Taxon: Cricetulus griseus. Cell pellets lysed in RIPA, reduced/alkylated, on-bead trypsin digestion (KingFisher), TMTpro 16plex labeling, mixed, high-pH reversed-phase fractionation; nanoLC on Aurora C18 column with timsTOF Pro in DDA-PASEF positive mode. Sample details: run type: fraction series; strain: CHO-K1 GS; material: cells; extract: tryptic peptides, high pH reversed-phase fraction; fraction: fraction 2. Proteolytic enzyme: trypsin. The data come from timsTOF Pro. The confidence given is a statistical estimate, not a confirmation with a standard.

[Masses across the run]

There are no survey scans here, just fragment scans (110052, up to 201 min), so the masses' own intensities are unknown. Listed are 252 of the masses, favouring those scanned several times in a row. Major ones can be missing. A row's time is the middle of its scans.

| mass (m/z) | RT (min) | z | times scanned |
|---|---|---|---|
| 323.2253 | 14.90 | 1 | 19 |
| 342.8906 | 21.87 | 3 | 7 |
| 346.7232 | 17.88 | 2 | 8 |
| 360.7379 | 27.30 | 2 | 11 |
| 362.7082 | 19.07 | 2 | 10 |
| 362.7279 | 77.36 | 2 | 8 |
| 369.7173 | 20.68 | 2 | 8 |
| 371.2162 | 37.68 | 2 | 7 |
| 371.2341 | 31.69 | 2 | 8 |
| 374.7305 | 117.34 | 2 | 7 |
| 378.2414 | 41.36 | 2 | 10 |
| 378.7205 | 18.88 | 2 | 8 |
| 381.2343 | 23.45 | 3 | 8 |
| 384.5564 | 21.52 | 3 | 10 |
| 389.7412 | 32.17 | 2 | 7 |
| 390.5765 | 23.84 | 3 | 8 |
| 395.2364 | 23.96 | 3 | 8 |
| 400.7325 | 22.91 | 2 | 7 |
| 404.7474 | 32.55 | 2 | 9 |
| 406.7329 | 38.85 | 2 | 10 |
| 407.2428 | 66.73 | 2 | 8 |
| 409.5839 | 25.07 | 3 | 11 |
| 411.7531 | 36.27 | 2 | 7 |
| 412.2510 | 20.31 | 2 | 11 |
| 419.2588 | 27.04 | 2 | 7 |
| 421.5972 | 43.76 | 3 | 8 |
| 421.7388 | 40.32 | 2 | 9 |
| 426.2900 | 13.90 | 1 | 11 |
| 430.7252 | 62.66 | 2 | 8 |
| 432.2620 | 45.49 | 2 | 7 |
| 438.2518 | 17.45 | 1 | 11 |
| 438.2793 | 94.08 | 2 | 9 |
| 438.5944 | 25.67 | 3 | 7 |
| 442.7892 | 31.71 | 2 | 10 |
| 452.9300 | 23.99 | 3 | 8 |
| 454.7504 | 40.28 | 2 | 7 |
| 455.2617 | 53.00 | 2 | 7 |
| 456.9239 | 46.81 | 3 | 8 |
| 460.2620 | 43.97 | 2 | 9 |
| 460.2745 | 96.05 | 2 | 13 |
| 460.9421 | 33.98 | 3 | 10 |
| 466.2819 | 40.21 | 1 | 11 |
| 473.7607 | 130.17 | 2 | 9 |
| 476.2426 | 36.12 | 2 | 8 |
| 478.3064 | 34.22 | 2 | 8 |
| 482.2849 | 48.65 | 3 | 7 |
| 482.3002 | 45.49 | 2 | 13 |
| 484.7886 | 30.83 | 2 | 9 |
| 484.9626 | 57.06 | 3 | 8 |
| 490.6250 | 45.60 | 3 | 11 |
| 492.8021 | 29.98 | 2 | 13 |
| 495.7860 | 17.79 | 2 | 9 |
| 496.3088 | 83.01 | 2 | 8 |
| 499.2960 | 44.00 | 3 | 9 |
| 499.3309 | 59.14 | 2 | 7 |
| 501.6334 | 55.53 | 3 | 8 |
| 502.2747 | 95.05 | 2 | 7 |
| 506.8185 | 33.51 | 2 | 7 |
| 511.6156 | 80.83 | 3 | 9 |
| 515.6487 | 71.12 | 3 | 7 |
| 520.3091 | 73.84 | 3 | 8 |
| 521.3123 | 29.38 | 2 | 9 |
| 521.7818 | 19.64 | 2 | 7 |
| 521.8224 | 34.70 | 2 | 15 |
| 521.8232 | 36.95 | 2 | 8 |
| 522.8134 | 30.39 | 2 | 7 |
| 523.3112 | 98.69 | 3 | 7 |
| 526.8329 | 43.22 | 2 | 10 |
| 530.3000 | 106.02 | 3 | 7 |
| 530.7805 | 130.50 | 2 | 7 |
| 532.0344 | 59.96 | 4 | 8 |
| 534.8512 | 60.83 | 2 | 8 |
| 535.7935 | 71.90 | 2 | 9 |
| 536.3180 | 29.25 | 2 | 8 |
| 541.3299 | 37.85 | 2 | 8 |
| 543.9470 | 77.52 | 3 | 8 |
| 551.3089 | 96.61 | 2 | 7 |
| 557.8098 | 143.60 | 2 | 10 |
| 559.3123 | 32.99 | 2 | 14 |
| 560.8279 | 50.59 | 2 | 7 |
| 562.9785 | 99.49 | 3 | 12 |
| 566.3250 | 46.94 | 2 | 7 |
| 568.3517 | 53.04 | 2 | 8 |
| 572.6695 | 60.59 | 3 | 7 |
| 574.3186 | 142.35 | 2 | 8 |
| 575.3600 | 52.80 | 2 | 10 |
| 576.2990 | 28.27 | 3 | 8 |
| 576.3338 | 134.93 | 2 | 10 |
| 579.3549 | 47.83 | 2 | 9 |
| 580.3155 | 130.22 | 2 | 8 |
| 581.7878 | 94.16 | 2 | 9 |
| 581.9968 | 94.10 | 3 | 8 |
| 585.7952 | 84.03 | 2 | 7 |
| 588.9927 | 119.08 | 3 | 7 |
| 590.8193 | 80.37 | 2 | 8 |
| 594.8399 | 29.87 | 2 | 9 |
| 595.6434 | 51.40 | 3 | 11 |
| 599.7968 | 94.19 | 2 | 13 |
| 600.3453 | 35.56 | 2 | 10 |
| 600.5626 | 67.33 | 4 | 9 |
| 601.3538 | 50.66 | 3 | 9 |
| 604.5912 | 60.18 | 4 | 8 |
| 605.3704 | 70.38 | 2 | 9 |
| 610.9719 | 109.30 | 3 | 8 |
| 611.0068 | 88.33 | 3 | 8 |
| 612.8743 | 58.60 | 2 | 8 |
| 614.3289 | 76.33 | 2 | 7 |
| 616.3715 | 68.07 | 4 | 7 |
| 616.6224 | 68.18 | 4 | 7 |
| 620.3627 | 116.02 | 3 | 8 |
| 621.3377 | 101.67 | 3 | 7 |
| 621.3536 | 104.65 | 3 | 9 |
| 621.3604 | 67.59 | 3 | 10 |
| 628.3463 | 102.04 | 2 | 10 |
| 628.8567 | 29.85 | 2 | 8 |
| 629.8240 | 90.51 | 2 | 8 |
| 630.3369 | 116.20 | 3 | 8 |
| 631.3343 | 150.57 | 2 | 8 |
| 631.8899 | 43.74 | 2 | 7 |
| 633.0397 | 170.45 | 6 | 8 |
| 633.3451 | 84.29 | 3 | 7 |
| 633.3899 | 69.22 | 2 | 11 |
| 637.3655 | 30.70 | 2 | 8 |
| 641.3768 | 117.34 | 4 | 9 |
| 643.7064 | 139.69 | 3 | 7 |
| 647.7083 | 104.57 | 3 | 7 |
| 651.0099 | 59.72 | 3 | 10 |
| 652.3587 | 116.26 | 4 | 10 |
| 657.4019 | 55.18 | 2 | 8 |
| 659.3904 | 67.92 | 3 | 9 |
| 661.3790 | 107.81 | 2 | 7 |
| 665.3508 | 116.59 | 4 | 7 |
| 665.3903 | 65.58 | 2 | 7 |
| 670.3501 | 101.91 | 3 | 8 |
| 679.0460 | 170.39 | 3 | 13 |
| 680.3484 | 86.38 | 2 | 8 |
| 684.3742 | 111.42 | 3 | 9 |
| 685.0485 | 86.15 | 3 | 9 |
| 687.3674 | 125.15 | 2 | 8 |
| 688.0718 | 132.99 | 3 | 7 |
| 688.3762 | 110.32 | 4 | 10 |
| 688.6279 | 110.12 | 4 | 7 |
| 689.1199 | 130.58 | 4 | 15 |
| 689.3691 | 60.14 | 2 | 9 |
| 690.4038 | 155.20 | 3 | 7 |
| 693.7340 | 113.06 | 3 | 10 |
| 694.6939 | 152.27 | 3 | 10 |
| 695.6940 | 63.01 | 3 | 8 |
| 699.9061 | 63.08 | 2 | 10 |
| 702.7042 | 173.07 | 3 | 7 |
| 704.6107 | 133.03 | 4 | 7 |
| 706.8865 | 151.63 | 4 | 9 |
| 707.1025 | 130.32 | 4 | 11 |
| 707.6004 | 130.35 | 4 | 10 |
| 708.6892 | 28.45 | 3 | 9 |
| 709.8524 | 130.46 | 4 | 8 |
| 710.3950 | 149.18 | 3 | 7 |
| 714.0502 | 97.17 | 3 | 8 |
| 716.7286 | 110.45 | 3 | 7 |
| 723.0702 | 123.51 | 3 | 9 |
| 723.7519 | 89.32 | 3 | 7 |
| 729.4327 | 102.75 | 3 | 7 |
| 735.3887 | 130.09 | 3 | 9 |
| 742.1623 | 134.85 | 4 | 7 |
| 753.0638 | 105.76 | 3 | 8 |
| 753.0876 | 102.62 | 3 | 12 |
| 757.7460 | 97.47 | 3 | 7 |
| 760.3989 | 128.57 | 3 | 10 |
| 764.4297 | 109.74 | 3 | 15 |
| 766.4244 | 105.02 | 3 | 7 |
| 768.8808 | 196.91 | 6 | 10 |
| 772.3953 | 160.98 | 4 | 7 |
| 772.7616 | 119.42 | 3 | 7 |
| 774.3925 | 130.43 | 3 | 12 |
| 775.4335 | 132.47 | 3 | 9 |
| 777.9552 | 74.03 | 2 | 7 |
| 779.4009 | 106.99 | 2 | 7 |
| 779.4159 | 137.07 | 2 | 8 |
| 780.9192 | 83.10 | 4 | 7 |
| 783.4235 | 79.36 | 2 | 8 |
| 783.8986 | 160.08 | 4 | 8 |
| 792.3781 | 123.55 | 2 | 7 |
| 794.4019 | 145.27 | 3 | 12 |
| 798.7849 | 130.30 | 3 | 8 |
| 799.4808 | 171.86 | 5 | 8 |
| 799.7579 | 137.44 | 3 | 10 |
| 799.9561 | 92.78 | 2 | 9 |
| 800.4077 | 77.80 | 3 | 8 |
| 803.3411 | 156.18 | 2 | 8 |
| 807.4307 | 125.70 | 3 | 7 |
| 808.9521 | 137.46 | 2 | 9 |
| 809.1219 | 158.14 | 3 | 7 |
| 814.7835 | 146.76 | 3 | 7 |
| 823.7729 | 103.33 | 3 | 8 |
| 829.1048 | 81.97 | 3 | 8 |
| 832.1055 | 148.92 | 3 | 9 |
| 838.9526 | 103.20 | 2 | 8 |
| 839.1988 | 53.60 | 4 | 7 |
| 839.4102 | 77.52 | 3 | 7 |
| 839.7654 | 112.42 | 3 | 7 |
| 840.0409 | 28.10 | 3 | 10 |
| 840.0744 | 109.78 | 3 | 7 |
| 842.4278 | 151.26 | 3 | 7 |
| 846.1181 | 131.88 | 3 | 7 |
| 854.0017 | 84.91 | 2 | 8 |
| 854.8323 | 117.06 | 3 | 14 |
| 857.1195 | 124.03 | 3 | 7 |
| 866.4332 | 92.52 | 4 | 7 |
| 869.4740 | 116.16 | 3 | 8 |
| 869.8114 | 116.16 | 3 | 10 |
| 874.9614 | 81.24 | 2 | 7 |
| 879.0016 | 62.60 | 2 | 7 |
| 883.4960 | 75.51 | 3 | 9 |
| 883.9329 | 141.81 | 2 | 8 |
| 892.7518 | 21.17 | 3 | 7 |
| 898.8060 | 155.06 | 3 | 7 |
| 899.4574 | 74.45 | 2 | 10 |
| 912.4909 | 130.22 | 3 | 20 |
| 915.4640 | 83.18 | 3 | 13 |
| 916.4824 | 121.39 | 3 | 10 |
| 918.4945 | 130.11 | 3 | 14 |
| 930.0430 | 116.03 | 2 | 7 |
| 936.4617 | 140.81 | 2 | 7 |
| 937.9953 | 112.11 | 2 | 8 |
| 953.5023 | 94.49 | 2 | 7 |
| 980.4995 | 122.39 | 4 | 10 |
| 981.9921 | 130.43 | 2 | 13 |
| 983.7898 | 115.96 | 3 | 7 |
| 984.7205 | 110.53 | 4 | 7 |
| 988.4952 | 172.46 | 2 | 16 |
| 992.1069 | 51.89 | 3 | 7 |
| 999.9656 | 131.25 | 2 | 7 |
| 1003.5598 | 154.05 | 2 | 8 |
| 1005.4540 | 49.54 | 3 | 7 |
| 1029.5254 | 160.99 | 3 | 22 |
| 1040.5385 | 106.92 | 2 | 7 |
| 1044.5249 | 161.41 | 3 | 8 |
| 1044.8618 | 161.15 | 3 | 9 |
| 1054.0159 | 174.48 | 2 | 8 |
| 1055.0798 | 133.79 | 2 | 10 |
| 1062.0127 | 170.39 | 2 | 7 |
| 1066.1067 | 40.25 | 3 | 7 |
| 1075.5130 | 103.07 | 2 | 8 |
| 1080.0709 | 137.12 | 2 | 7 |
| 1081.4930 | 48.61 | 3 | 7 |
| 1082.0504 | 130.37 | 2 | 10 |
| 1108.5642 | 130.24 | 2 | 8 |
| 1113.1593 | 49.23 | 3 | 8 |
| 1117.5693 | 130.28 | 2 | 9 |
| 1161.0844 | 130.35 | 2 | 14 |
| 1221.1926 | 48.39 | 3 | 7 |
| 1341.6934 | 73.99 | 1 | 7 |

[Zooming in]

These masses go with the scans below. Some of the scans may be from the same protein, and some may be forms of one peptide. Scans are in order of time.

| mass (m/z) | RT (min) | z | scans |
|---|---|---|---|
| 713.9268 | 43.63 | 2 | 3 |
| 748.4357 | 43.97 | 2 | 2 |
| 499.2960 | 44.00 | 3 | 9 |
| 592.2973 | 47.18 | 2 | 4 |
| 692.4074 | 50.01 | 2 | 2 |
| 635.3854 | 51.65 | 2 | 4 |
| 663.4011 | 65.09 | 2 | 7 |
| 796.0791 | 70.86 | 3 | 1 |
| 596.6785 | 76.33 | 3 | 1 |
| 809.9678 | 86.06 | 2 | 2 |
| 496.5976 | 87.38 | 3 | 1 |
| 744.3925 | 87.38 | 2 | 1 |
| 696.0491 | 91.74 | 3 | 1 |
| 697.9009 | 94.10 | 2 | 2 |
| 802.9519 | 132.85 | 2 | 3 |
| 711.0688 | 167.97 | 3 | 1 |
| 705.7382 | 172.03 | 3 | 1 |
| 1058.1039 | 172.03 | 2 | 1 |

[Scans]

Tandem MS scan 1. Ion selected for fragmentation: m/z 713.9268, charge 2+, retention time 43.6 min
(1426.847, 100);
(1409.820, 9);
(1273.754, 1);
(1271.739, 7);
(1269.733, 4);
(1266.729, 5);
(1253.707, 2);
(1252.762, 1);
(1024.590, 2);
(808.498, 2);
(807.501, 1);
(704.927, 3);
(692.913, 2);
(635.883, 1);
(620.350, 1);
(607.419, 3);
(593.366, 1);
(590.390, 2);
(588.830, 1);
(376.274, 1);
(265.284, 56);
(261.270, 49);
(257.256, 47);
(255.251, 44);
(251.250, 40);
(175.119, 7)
Ions assigned: y1 +R (175.12); y2 +K[+304.2071] (607.42); y4 +AE (807.50); b3 +[+304.2071]-VSE (620.35); b6 +AEK[+304.2071] (1252.76); y2-NH3 (590.39); parent-H2O 2+ (704.93); parent (1426.85)
Candidate peptides:
1. [+304.2071]-VSEAEK[+304.2071]R (0.90)
Protein: Endophilin-B2 (Sh3glb2, A0A9J7H2G7)

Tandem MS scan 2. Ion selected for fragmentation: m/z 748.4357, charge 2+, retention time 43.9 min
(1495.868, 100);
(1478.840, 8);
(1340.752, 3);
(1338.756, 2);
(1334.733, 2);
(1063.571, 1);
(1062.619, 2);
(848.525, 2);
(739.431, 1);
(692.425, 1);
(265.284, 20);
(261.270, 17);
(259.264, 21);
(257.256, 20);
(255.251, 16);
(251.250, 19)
Ions assigned: y4 (692.43); y5 +R (848.53); y7 +VD (1062.62); parent-H2O 2+ (739.43); parent (1495.87)
Candidate peptides:
1. [+304.2071]-EVDRPGSK[+304.2071] (0.90)
Protein: Large ribosomal subunit protein uL3 (Rpl3, A0A8C2MUL9)

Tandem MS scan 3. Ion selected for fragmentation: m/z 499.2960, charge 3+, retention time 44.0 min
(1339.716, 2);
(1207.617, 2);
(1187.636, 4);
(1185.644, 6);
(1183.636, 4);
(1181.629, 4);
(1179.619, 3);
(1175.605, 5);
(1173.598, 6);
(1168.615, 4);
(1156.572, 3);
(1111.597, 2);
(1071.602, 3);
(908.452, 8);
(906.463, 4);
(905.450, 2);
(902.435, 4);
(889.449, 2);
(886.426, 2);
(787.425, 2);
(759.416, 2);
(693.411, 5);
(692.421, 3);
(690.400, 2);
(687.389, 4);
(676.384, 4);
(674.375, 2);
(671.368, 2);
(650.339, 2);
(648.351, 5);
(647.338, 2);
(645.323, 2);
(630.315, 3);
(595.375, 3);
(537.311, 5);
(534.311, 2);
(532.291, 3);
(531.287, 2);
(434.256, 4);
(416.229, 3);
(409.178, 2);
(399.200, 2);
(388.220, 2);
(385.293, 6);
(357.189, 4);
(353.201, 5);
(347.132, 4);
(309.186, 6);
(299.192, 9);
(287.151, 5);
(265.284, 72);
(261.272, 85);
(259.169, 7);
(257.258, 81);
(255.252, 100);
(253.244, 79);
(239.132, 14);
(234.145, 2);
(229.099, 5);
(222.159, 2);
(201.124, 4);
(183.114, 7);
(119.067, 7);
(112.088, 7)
Ions assigned: y3 +GSK[+304.2071] (595.38); y4 +P (692.42); b1 +[+304.2071]-E (434.26); b3 +VD (648.35); b4-NH3 (787.43); imm. R-NH3 (112.09)
Candidate peptides:
1. [+304.2071]-EVDRPGSK[+304.2071] (0.90)
Protein: Large ribosomal subunit protein uL3 (Rpl3, A0A8C2MUL9)

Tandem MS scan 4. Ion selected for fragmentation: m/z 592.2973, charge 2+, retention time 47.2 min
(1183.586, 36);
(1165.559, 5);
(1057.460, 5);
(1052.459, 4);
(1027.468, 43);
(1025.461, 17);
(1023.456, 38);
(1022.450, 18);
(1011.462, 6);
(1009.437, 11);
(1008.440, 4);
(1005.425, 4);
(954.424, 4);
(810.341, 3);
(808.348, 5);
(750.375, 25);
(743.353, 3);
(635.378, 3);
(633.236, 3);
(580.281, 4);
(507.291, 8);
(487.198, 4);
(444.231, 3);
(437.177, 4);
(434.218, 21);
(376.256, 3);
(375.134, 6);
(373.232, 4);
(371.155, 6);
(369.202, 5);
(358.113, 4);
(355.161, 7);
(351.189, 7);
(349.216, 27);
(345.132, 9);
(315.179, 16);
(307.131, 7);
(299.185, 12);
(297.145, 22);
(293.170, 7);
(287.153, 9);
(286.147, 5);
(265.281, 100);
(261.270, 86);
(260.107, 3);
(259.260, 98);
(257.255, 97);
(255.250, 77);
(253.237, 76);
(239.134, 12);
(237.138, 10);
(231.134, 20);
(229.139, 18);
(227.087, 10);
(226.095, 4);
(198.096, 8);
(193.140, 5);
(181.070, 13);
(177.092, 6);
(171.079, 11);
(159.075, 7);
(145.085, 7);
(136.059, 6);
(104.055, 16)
Ions assigned: y3 +MQR (434.22); y6 +MQD (808.35); b1 +[+304.2071]-A (376.26); b2 +M (507.29); b4 +QD (750.38); y2-NH3 (286.15); parent (1183.59); imm. M (104.06)
Candidate peptides:
1. [+304.2071]-AMQDMQR (0.75)
Protein: Opioid growth factor receptor (Ogfr, A0A8C2MI17), if the peptide is right

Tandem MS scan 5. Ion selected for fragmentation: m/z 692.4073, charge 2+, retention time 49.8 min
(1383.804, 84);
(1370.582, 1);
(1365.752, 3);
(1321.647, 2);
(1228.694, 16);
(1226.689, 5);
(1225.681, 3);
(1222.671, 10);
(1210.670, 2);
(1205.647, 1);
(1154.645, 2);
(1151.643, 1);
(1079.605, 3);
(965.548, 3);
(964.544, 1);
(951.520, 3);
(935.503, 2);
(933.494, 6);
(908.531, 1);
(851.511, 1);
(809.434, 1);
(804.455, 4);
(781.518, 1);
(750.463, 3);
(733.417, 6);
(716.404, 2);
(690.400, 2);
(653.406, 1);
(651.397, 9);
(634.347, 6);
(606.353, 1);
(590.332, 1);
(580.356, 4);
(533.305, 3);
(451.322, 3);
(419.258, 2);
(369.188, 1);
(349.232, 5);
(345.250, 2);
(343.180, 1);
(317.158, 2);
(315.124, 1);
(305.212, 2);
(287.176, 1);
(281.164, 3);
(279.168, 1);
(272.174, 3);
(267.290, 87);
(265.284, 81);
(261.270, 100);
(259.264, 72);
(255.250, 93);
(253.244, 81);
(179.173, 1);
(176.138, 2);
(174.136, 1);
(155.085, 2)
Ions assigned: y1 +K[+304.2071] (451.32); y2 +E (580.36); y3 +A (651.40); y4 +V (750.46); y5 +T (851.51); y6 +G (908.53); y7 +G (965.55); b1 +[+304.2071]-N (419.26); b3 +GG (533.31); b4 +T (634.35); b5 +V (733.42); b6 +A (804.46); b7 +E (933.49); b5-NH3 (716.40); a4 (606.35); parent (1383.80); tag ion (305.21)
Candidate peptides:
1. [+304.2071]-NGGTVAEK[+304.2071] (0.90)
Protein: Large ribosomal subunit protein uL3 (Rpl3, A0A8C2MUL9)

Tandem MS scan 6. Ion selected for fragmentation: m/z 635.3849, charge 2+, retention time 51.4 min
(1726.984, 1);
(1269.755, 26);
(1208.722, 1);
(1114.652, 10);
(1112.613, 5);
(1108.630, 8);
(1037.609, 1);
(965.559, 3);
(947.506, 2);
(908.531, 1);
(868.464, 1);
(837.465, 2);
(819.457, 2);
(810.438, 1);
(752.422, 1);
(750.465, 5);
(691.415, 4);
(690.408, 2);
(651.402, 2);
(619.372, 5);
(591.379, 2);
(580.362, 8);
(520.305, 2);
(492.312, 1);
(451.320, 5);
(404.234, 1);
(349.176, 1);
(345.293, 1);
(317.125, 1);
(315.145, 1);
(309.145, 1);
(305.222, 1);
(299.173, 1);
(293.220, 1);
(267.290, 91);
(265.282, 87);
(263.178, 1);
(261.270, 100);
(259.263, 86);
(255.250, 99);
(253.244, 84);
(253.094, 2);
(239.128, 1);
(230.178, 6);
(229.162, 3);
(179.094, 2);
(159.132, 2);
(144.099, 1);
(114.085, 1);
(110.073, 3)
Compared with scan 5, the neutral mass is about 114.04 Da lighter. Shared peaks include scan 5's y1, y2, y3, y4 and y6. Shifted by that mass: that scan's b4 to 520.31 (b3 here), b5 to 619.37 (b4 here), b6 to 690.41 (b5 here), b7 to 819.46 (b6 here).
Ions assigned: y1 +K[+304.2071] (451.32); y2 +E (580.36); y3 +A (651.40); y4 +V (750.47); y6 +GT (908.53); b3 +[+304.2071]-GGT (520.31); b4 +V (619.37); b5 +A (690.41); b6 +E (819.46); a3 (492.31); a4 (591.38)
Candidate peptides:
1. [+304.2071]-GGTVAEK[+304.2071] (0.75)
Protein: Large ribosomal subunit protein uL3 (Rpl3, A0A8C2MUL9), if the peptide is right

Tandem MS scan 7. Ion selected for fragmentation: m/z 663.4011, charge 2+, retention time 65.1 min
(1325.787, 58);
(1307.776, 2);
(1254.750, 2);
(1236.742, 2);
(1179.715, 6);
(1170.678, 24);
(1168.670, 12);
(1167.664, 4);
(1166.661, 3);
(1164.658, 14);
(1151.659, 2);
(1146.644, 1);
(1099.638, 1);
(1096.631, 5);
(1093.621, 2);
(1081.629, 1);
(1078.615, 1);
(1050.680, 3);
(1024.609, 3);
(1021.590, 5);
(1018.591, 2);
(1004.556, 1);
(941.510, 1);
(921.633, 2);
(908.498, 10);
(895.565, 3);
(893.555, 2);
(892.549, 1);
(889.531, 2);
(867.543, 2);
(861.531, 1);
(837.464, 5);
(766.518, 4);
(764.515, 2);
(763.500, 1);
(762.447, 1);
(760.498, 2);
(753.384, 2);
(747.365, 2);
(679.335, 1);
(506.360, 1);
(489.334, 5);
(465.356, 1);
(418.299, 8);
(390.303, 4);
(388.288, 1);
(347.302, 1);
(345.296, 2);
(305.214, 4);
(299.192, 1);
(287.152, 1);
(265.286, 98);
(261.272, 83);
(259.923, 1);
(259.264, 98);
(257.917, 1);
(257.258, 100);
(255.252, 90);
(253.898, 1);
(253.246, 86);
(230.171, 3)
Ions assigned: y5 (837.46); y6 +A (908.50); b1 +[+304.2071]-I (418.30); b2 +A (489.33); b3 +K[+304.2071] (921.63); b4 +E (1050.68); b5 +E (1179.72); b6 +G (1236.74); a1 (390.30); parent (1325.79); tag ion (305.21)
Candidate peptides:
1. [+304.2071]-IAK[+304.2071]EEGA (0.90)
Protein: Large ribosomal subunit protein uL3 (Rpl3, A0A8C2MUL9)

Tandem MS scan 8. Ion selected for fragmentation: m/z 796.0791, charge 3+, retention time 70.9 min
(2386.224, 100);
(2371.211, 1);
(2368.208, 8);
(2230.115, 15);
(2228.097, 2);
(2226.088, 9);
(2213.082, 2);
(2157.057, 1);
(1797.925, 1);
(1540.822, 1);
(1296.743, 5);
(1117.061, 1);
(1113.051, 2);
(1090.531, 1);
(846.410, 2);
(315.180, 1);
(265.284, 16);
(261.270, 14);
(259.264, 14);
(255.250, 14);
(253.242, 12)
Ions assigned: y8 (846.41); y10 +PF (1090.53); b9 (1540.82); b11 +QE (1797.93); parent (2386.22)
Candidate peptides:
1. [+304.2071]-K[+304.2071]DEGSGNPFQEAGTQGR (0.60)
Protein: Opioid growth factor receptor (Ogfr, A0A8C2MI17), if the peptide is right

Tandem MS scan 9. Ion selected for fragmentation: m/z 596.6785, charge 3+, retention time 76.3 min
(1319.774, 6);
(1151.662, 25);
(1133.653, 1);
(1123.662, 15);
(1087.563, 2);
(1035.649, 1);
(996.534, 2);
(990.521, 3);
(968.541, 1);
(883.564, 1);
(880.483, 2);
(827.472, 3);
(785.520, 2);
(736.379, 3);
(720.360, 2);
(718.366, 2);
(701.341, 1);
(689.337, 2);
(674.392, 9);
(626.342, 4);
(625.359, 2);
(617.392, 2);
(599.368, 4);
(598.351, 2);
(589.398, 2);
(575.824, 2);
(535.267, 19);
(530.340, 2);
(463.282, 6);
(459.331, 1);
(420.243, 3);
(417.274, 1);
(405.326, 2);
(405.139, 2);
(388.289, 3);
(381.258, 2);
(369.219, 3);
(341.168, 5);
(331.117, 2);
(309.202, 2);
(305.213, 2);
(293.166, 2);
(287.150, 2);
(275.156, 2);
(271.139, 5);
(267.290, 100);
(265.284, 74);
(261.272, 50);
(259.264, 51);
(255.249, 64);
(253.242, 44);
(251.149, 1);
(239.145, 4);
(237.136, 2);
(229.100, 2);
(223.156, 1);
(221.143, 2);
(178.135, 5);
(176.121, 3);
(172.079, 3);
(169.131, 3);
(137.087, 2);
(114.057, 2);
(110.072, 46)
Ions assigned: b1 +[+304.2071]-D (420.24); b2 +D (535.27); b5 +PSK[+304.2071] (1151.66); b7 2+ +PV (674.39); b4-H2O (701.34); b5-H2O (1133.65); a5 (1123.66); imm. H (110.07); tag ion (305.21)
Candidate peptides:
1. [+304.2071]-DDPSK[+304.2071]PVHLTA (0.35)
Protein: Large ribosomal subunit protein uL3 (Rpl3, A0A8C2MUL9), if the peptide is right

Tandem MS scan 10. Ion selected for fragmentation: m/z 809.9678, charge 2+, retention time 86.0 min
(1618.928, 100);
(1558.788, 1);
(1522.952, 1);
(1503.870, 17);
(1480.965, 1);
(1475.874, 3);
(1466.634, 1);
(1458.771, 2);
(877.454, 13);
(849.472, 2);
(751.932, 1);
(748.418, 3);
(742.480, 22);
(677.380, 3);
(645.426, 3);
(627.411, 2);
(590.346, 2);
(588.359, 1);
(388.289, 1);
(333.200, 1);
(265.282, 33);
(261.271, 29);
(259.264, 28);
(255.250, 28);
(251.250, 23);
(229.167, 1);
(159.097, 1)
Ions assigned: y3 +PK[+304.2071]P (645.43); y4 +P (742.48); b3 +[+304.2071]-LGD (590.35); b4 +S (677.38); b5 +A (748.42); b6 +E (877.45); b9 +PPK[+304.2071] (1503.87); a9 (1475.87); parent (1618.93)
Candidate peptides:
1. [+304.2071]-LGDSAEPPK[+304.2071]P (0.99)
Protein: Opioid growth factor receptor (Ogfr, A0A8C2MI17)

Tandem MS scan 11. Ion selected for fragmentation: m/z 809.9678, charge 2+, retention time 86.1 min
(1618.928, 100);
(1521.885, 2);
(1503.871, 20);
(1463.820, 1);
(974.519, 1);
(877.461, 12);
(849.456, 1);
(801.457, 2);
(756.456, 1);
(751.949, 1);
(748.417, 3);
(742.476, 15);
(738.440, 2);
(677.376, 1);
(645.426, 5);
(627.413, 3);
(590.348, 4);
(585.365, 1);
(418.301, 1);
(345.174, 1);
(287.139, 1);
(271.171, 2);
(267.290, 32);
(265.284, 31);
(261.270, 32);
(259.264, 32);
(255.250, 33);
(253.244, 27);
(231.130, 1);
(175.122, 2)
The same precursor as scan 10 and at about the same time. The peaks in common include that scan's b3, b4, b5, b6, b9, y3 and y4.
Ions assigned: y3 +PK[+304.2071]P (645.43); y4 +P (742.48); b1 +[+304.2071]-L (418.30); b3 +GD (590.35); b4 +S (677.38); b5 +A (748.42); b6 +E (877.46); b7 +P (974.52); b9 +PK[+304.2071] (1503.87); y3-H2O (627.41); parent-NH3 2+ (801.46); parent (1618.93)
Candidate peptides:
1. [+304.2071]-LGDSAEPPK[+304.2071]P (0.99)
Protein: Opioid growth factor receptor (Ogfr, A0A8C2MI17)

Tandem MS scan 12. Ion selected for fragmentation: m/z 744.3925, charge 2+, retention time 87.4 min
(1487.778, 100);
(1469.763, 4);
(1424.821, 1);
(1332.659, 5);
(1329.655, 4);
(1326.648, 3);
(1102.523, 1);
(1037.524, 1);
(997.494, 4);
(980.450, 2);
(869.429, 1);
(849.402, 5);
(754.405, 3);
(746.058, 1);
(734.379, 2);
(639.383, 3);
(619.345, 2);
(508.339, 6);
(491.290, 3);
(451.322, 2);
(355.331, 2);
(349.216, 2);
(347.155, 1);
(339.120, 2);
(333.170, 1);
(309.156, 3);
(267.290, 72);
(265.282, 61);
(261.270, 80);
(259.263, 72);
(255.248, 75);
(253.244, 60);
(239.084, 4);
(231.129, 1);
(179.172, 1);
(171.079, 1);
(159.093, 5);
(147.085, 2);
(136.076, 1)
Ions assigned: y1 +K[+304.2071] (451.32); y2 +G (508.34); y3 +M (639.38); y4 +D (754.41); y5 +D (869.43); y6 +Q (997.49); b1 +[+304.2071]-W (491.29); b2 +Q (619.35); b3 +D (734.38); b4 +D (849.40); b5 +M (980.45); parent (1487.78); imm. W (159.09)
Candidate peptides:
1. [+304.2071]-WQDDMGK[+304.2071] (0.90)
Protein: Large ribosomal subunit protein uL3 (Rpl3, A0A8C2MUL9)

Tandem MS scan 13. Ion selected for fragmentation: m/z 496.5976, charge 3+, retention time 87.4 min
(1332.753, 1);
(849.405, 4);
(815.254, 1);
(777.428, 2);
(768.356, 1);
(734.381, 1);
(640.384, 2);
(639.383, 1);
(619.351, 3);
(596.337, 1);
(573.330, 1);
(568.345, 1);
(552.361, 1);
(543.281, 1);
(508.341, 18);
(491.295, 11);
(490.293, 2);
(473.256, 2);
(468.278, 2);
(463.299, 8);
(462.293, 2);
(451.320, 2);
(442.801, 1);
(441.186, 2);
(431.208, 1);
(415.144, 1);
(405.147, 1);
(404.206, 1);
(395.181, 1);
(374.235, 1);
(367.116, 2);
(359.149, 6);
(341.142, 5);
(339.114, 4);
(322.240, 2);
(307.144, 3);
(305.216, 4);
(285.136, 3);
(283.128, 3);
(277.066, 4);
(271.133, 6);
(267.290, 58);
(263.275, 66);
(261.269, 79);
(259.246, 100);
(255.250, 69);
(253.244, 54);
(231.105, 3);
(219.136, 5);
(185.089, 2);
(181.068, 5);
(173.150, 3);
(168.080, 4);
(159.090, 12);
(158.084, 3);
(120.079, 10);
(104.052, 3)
Same neutral mass as scan 12, in a different charge state and at about the same time. Recurring here: that scan's b1, b2, b3, b4, y1, y2 and y3.
Ions assigned: y1 +K[+304.2071] (451.32); y2 +G (508.34); y3 +M (639.38); b1 +[+304.2071]-W (491.30); b2 +Q (619.35); b3 +D (734.38); b4 +D (849.41); a1 (463.30); imm. M (104.05); imm. W (159.09); tag ion (305.22)
Candidate peptides:
1. [+304.2071]-WQDDMGK[+304.2071] (0.90)
Protein: Large ribosomal subunit protein uL3 (Rpl3, A0A8C2MUL9)

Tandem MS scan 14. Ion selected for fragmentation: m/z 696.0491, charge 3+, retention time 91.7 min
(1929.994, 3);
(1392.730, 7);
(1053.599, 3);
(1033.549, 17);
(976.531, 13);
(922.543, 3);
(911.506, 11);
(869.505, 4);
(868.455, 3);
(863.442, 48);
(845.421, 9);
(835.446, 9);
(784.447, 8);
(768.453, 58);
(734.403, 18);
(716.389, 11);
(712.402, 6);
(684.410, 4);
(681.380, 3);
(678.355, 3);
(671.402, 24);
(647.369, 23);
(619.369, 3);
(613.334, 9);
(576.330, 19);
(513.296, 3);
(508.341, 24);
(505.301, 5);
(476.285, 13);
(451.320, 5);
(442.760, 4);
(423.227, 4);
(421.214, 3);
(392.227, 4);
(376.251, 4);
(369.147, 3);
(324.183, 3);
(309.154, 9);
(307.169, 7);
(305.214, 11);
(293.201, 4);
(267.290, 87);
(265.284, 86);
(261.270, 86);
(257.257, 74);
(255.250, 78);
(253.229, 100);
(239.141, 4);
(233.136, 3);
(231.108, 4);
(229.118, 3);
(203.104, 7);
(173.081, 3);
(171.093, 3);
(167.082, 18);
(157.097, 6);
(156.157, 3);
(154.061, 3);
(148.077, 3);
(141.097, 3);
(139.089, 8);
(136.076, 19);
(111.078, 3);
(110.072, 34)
Ions assigned: y1 +K[+304.2071] (451.32); y2 +G (508.34); y3 +Y (671.40); y4 +P (768.45); y5 +T (869.51); y7 +PS (1053.60); b1 +[+304.2071]-A (376.25); b3 +EA (576.33); b4 +A (647.37); b5 +S (734.40); b6 +E (863.44); b7 +L (976.53); b8 +G (1033.55); b5-H2O (716.39); a4 (619.37); a6 (835.45); imm. Y (136.08); tag ion (305.21)
Candidate peptides:
1. [+304.2071]-AEAASELGPSTPYGK[+304.2071] (0.99)
Protein: Endophilin-B2 (Sh3glb2, A0A9J7H2G7)

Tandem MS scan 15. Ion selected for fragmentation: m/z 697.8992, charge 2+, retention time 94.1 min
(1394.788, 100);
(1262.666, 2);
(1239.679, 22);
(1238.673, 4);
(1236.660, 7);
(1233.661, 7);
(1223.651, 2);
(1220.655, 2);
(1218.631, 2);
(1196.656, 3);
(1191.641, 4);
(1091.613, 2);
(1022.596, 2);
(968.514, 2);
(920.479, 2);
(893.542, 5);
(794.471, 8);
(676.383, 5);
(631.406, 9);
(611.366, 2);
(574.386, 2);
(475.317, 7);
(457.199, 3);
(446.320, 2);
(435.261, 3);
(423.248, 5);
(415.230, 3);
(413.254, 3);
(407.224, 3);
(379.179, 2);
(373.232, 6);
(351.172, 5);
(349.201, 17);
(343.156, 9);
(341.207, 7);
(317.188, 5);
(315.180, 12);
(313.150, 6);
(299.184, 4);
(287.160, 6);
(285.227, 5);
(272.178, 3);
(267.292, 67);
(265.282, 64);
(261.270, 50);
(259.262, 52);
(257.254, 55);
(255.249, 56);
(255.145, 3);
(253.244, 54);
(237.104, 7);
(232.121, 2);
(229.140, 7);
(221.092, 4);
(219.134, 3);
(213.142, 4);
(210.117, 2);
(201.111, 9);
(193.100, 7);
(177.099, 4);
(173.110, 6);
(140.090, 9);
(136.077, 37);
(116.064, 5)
Ions assigned: y8 (920.48); b2 +[+304.2071]-GI (475.32); b3 +V (574.39); b4 +G (631.41); b5 +Y (794.47); b6 +V (893.54); y2-NH3 (255.15); parent (1394.79); imm. Y (136.08)
Candidate peptides:
1. [+304.2071]-GIVGYVETPR (0.70)
Protein: Large ribosomal subunit protein uL3 (Rpl3, A0A8C2MUL9), if the peptide is right

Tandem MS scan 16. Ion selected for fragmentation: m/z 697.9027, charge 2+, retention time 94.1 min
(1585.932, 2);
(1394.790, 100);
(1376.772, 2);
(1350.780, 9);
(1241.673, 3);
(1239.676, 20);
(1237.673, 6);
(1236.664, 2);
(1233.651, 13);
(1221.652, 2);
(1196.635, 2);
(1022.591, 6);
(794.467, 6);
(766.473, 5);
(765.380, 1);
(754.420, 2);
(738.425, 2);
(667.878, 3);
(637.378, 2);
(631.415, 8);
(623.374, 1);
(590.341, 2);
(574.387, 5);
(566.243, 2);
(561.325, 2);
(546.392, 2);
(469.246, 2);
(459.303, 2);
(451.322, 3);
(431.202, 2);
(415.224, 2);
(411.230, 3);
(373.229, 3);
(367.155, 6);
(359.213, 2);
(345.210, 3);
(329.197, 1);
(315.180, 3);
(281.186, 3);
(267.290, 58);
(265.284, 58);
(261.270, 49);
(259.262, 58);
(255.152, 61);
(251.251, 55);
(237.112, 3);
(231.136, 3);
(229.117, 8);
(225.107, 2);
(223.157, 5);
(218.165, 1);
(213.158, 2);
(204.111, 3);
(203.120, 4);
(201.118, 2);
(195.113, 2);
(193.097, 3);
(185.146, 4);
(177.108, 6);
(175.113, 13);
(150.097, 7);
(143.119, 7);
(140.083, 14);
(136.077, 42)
Ions assigned: no assignments
Candidate peptides: no peptide assigned

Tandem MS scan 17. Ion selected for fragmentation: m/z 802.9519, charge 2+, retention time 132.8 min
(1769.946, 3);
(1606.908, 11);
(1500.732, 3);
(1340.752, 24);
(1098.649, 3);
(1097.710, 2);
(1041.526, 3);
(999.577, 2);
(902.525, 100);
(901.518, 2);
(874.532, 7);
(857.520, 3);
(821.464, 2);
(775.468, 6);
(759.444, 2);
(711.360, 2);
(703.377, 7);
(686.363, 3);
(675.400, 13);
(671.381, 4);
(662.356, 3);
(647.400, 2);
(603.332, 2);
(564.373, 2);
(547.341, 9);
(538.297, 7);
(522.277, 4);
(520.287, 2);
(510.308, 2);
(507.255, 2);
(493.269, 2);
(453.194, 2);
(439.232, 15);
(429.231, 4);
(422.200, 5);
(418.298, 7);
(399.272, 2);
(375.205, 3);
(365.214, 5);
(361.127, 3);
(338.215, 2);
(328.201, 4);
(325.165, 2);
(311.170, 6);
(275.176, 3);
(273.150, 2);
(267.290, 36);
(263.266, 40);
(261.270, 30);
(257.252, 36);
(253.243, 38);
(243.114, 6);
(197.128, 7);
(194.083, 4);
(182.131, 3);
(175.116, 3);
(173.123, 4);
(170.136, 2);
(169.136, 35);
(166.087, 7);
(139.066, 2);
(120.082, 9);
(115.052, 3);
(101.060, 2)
Ions assigned: y1 +F (166.09); y4 +NQV (507.26); y6 +PV (703.38); b1 +[+304.2071]-L (418.30); b2 +E (547.34); b3 +Q (675.40); b5 +QV (902.53); b6 +P (999.58); b7 +V (1098.65); b9 +NQ (1340.75); y3-H2O (375.21); y9-NH3 (1041.53); a3 (647.40); a5 (874.53); int. PVN (311.17); int. PVNQ (439.23); int. PVNQV (538.30); imm. F (120.08)
Candidate peptides:
1. [+304.2071]-LEQQVPVNQVF (0.99)
Protein: Large ribosomal subunit protein uL3 (Rpl3, A0A8C2MUL9)

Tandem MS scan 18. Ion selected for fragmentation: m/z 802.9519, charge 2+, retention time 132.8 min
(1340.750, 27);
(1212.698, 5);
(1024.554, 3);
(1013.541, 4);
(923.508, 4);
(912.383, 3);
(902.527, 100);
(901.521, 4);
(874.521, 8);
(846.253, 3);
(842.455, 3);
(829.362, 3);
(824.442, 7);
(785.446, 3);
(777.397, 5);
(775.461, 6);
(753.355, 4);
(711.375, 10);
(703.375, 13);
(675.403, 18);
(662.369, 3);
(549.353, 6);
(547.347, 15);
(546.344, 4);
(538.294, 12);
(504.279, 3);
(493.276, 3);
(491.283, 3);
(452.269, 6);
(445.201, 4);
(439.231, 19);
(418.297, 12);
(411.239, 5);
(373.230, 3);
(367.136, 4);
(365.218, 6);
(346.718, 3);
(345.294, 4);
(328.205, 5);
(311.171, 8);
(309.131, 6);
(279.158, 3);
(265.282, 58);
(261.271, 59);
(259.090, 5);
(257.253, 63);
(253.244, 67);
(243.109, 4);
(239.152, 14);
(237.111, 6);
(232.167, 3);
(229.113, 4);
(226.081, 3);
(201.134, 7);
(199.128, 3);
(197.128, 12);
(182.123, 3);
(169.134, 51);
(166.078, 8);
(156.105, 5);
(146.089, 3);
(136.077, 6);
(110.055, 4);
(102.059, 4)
The same precursor as scan 17 and at about the same time. Shared peaks include scan 17's b1, b2, b3, b5, b9 and y6.
Ions assigned: y6 (703.38); b1 +[+304.2071]-L (418.30); b2 +E (547.35); b3 +Q (675.40); b5 +QV (902.53); b8 +PVN (1212.70); b9 +Q (1340.75); b4-H2O (785.45); int. PVN (311.17); int. PVNQ (439.23)
Candidate peptides:
1. [+304.2071]-LEQQVPVNQVF (0.98)
Protein: Large ribosomal subunit protein uL3 (Rpl3, A0A8C2MUL9)

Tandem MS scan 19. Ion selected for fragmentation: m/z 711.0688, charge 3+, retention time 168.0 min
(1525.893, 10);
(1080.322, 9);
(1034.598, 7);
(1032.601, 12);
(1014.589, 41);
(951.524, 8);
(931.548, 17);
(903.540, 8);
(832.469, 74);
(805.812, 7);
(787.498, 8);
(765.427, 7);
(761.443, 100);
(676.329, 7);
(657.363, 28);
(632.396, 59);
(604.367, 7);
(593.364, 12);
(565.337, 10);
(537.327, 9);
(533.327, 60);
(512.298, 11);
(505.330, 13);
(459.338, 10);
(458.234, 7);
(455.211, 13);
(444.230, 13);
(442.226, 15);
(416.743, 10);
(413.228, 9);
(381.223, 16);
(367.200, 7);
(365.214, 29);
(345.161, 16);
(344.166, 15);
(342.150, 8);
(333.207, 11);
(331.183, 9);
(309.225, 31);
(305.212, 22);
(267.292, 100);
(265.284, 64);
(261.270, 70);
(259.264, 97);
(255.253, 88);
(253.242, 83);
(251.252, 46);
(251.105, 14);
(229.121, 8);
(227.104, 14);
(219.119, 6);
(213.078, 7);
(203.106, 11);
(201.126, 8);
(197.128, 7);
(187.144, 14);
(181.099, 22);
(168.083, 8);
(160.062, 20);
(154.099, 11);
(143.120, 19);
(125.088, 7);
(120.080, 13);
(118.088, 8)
Ions assigned: y1 +V (118.09); y6 (657.36); b2 +[+304.2071]-EV (533.33); b3 +V (632.40); b4 +E (761.44); b5 +A (832.47); b6 +V (931.55); b7 +T (1032.60); b7-H2O (1014.59); a2 (505.33); int. PPM[+15.9949] (342.15); int. PM[+15.9949]V (344.17)
Candidate peptides:
1. [+304.2071]-EVVEAVTIVETPPM[+15.9949]VVV (0.75)
2. [+304.2071]-EVVEAVTIVETP[+15.9949]PMVVV (0.10)
3. [+304.2071]-EVVEAVTIVETPP[+15.9949]MVVV (0.10)
Protein: Large ribosomal subunit protein uL3 (Rpl3, A0A8C2MUL9)

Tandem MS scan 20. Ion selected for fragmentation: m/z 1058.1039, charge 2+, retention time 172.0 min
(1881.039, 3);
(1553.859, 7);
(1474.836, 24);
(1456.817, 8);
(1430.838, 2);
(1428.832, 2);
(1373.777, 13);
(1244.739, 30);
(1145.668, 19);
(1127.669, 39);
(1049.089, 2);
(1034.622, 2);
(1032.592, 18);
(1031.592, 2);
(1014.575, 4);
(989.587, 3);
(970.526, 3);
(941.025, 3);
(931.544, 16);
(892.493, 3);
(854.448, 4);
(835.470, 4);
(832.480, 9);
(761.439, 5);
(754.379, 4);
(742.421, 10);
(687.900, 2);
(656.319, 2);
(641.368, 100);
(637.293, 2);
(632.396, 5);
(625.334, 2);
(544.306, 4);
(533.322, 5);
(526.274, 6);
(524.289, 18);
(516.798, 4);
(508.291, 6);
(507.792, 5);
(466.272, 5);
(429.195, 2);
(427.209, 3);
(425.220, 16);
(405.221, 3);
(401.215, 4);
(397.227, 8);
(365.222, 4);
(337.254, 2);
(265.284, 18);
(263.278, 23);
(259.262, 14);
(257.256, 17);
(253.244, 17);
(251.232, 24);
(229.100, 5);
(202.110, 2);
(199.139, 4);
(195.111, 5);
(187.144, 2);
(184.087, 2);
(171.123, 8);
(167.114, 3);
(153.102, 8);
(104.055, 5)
Ions assigned: y5 (544.31); y6 +P (641.37); y7 +T (742.42); y9 +VE (970.53); b2 +[+304.2071]-EV (533.32); b3 +V (632.40); b4 +E (761.44); b5 +A (832.48); b6 +V (931.54); b7 +T (1032.59); b8 +I (1145.67); b9 +V (1244.74); b10 +E (1373.78); b11 +T (1474.84); b7-H2O (1014.58); b8-H2O (1127.67); b11-H2O (1456.82); b12-H2O (1553.86); b15-H2O (1881.04); parent-H2O 2+ (1049.09); int. PP (195.11); int. PM (229.10); int. PPMV (425.22); int. PPMVV (524.29); imm. M (104.06)
Candidate peptides:
1. [+304.2071]-EVVEAVTIVETPPMVVV (0.99)
Protein: Large ribosomal subunit protein uL3 (Rpl3, A0A8C2MUL9)

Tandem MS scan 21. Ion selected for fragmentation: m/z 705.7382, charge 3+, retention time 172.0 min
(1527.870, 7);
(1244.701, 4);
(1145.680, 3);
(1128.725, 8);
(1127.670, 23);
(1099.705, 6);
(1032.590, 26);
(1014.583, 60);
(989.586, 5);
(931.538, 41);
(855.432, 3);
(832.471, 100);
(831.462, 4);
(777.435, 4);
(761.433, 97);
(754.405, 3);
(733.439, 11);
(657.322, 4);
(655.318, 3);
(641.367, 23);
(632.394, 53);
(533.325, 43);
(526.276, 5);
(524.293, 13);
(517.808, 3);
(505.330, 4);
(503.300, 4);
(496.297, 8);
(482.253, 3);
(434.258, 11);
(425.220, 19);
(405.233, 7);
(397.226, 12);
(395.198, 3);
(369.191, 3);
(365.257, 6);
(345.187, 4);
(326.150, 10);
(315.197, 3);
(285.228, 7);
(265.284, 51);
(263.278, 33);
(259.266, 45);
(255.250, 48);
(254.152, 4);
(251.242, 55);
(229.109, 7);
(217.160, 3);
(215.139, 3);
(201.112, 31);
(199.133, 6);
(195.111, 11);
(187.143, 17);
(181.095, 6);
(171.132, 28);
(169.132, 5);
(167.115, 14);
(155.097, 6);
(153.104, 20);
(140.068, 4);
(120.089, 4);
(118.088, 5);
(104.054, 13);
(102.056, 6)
The same neutral mass as scan 20, at another charge and at about the same time. The peaks in common include that scan's b2, b3, b4, b5, b6, b7, b8 and y6.
Ions assigned: y1 +V (118.09); y6 (641.37); b1 +[+304.2071]-E (434.26); b2 +V (533.33); b3 +V (632.39); b4 +E (761.43); b5 +A (832.47); b6 +V (931.54); b7 +T (1032.59); b8 +I (1145.68); b7-H2O (1014.58); b8-H2O (1127.67); a2 (505.33); a4 (733.44); int. TI-CO (187.14); int. PP (195.11); int. TI (215.14); int. PPMV (425.22); int. PPMVV (524.29); imm. E (102.06); imm. M (104.05)
Candidate peptides:
1. [+304.2071]-EVVEAVTIVETPPMVVV (0.99)
Protein: Large ribosomal subunit protein uL3 (Rpl3, A0A8C2MUL9)

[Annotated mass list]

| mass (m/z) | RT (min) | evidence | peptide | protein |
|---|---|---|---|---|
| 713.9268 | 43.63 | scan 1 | [+304.2071]-VSEAEK[+304.2071]R | Sh3glb2 |
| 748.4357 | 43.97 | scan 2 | [+304.2071]-EVDRPGSK[+304.2071] | Rpl3 |
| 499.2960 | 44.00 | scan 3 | [+304.2071]-EVDRPGSK[+304.2071] | Rpl3 |
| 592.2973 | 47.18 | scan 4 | [+304.2071]-AMQDMQR (uncertain) | Ogfr, if the peptide is right |
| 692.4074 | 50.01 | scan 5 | [+304.2071]-NGGTVAEK[+304.2071] | Rpl3 |
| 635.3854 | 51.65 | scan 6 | [+304.2071]-GGTVAEK[+304.2071] (uncertain) | Rpl3, if the peptide is right |
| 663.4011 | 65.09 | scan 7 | [+304.2071]-IAK[+304.2071]EEGA | Rpl3 |
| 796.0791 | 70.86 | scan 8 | [+304.2071]-K[+304.2071]DEGSGNPFQEAGTQGR (uncertain) | Ogfr, if the peptide is right |
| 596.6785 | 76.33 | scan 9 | [+304.2071]-DDPSK[+304.2071]PVHLTA (only a guess) | Rpl3, if the peptide is right |
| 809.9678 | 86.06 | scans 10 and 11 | [+304.2071]-LGDSAEPPK[+304.2071]P | Ogfr |
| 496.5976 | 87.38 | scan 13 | [+304.2071]-WQDDMGK[+304.2071] | Rpl3 |
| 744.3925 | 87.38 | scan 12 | [+304.2071]-WQDDMGK[+304.2071] | Rpl3 |
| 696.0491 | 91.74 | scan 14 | [+304.2071]-AEAASELGPSTPYGK[+304.2071] | Sh3glb2 |
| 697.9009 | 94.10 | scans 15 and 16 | [+304.2071]-GIVGYVETPR (uncertain) | Rpl3, if the peptide is right |
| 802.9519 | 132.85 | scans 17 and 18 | [+304.2071]-LEQQVPVNQVF | Rpl3 |
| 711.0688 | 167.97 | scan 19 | [+304.2071]-EVVEAVTIVETPPM[+15.9949]VVV (site uncertain) | Rpl3 |
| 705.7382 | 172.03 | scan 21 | [+304.2071]-EVVEAVTIVETPPMVVV | Rpl3 |
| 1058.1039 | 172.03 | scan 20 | [+304.2071]-EVVEAVTIVETPPMVVV | Rpl3 |

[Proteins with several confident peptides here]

- Scans 1 and 14: 2 peptides of Endophilin-B2 (Sh3glb2, A0A9J7H2G7). These scans cover residues 95-109 and 114-120 of its 383 residues.
- Scans 2, 3, 5, 7, 12, 13, 17, 18, 19, 20 and 21: 6 peptides of Large ribosomal subunit protein uL3 (Rpl3, A0A8C2MUL9). These scans cover residues 60-67, 72-88, 138-144, 187-194, 202-212 and 398-404 of its 404 residues. Scans 6, 9 and 15 may belong here too.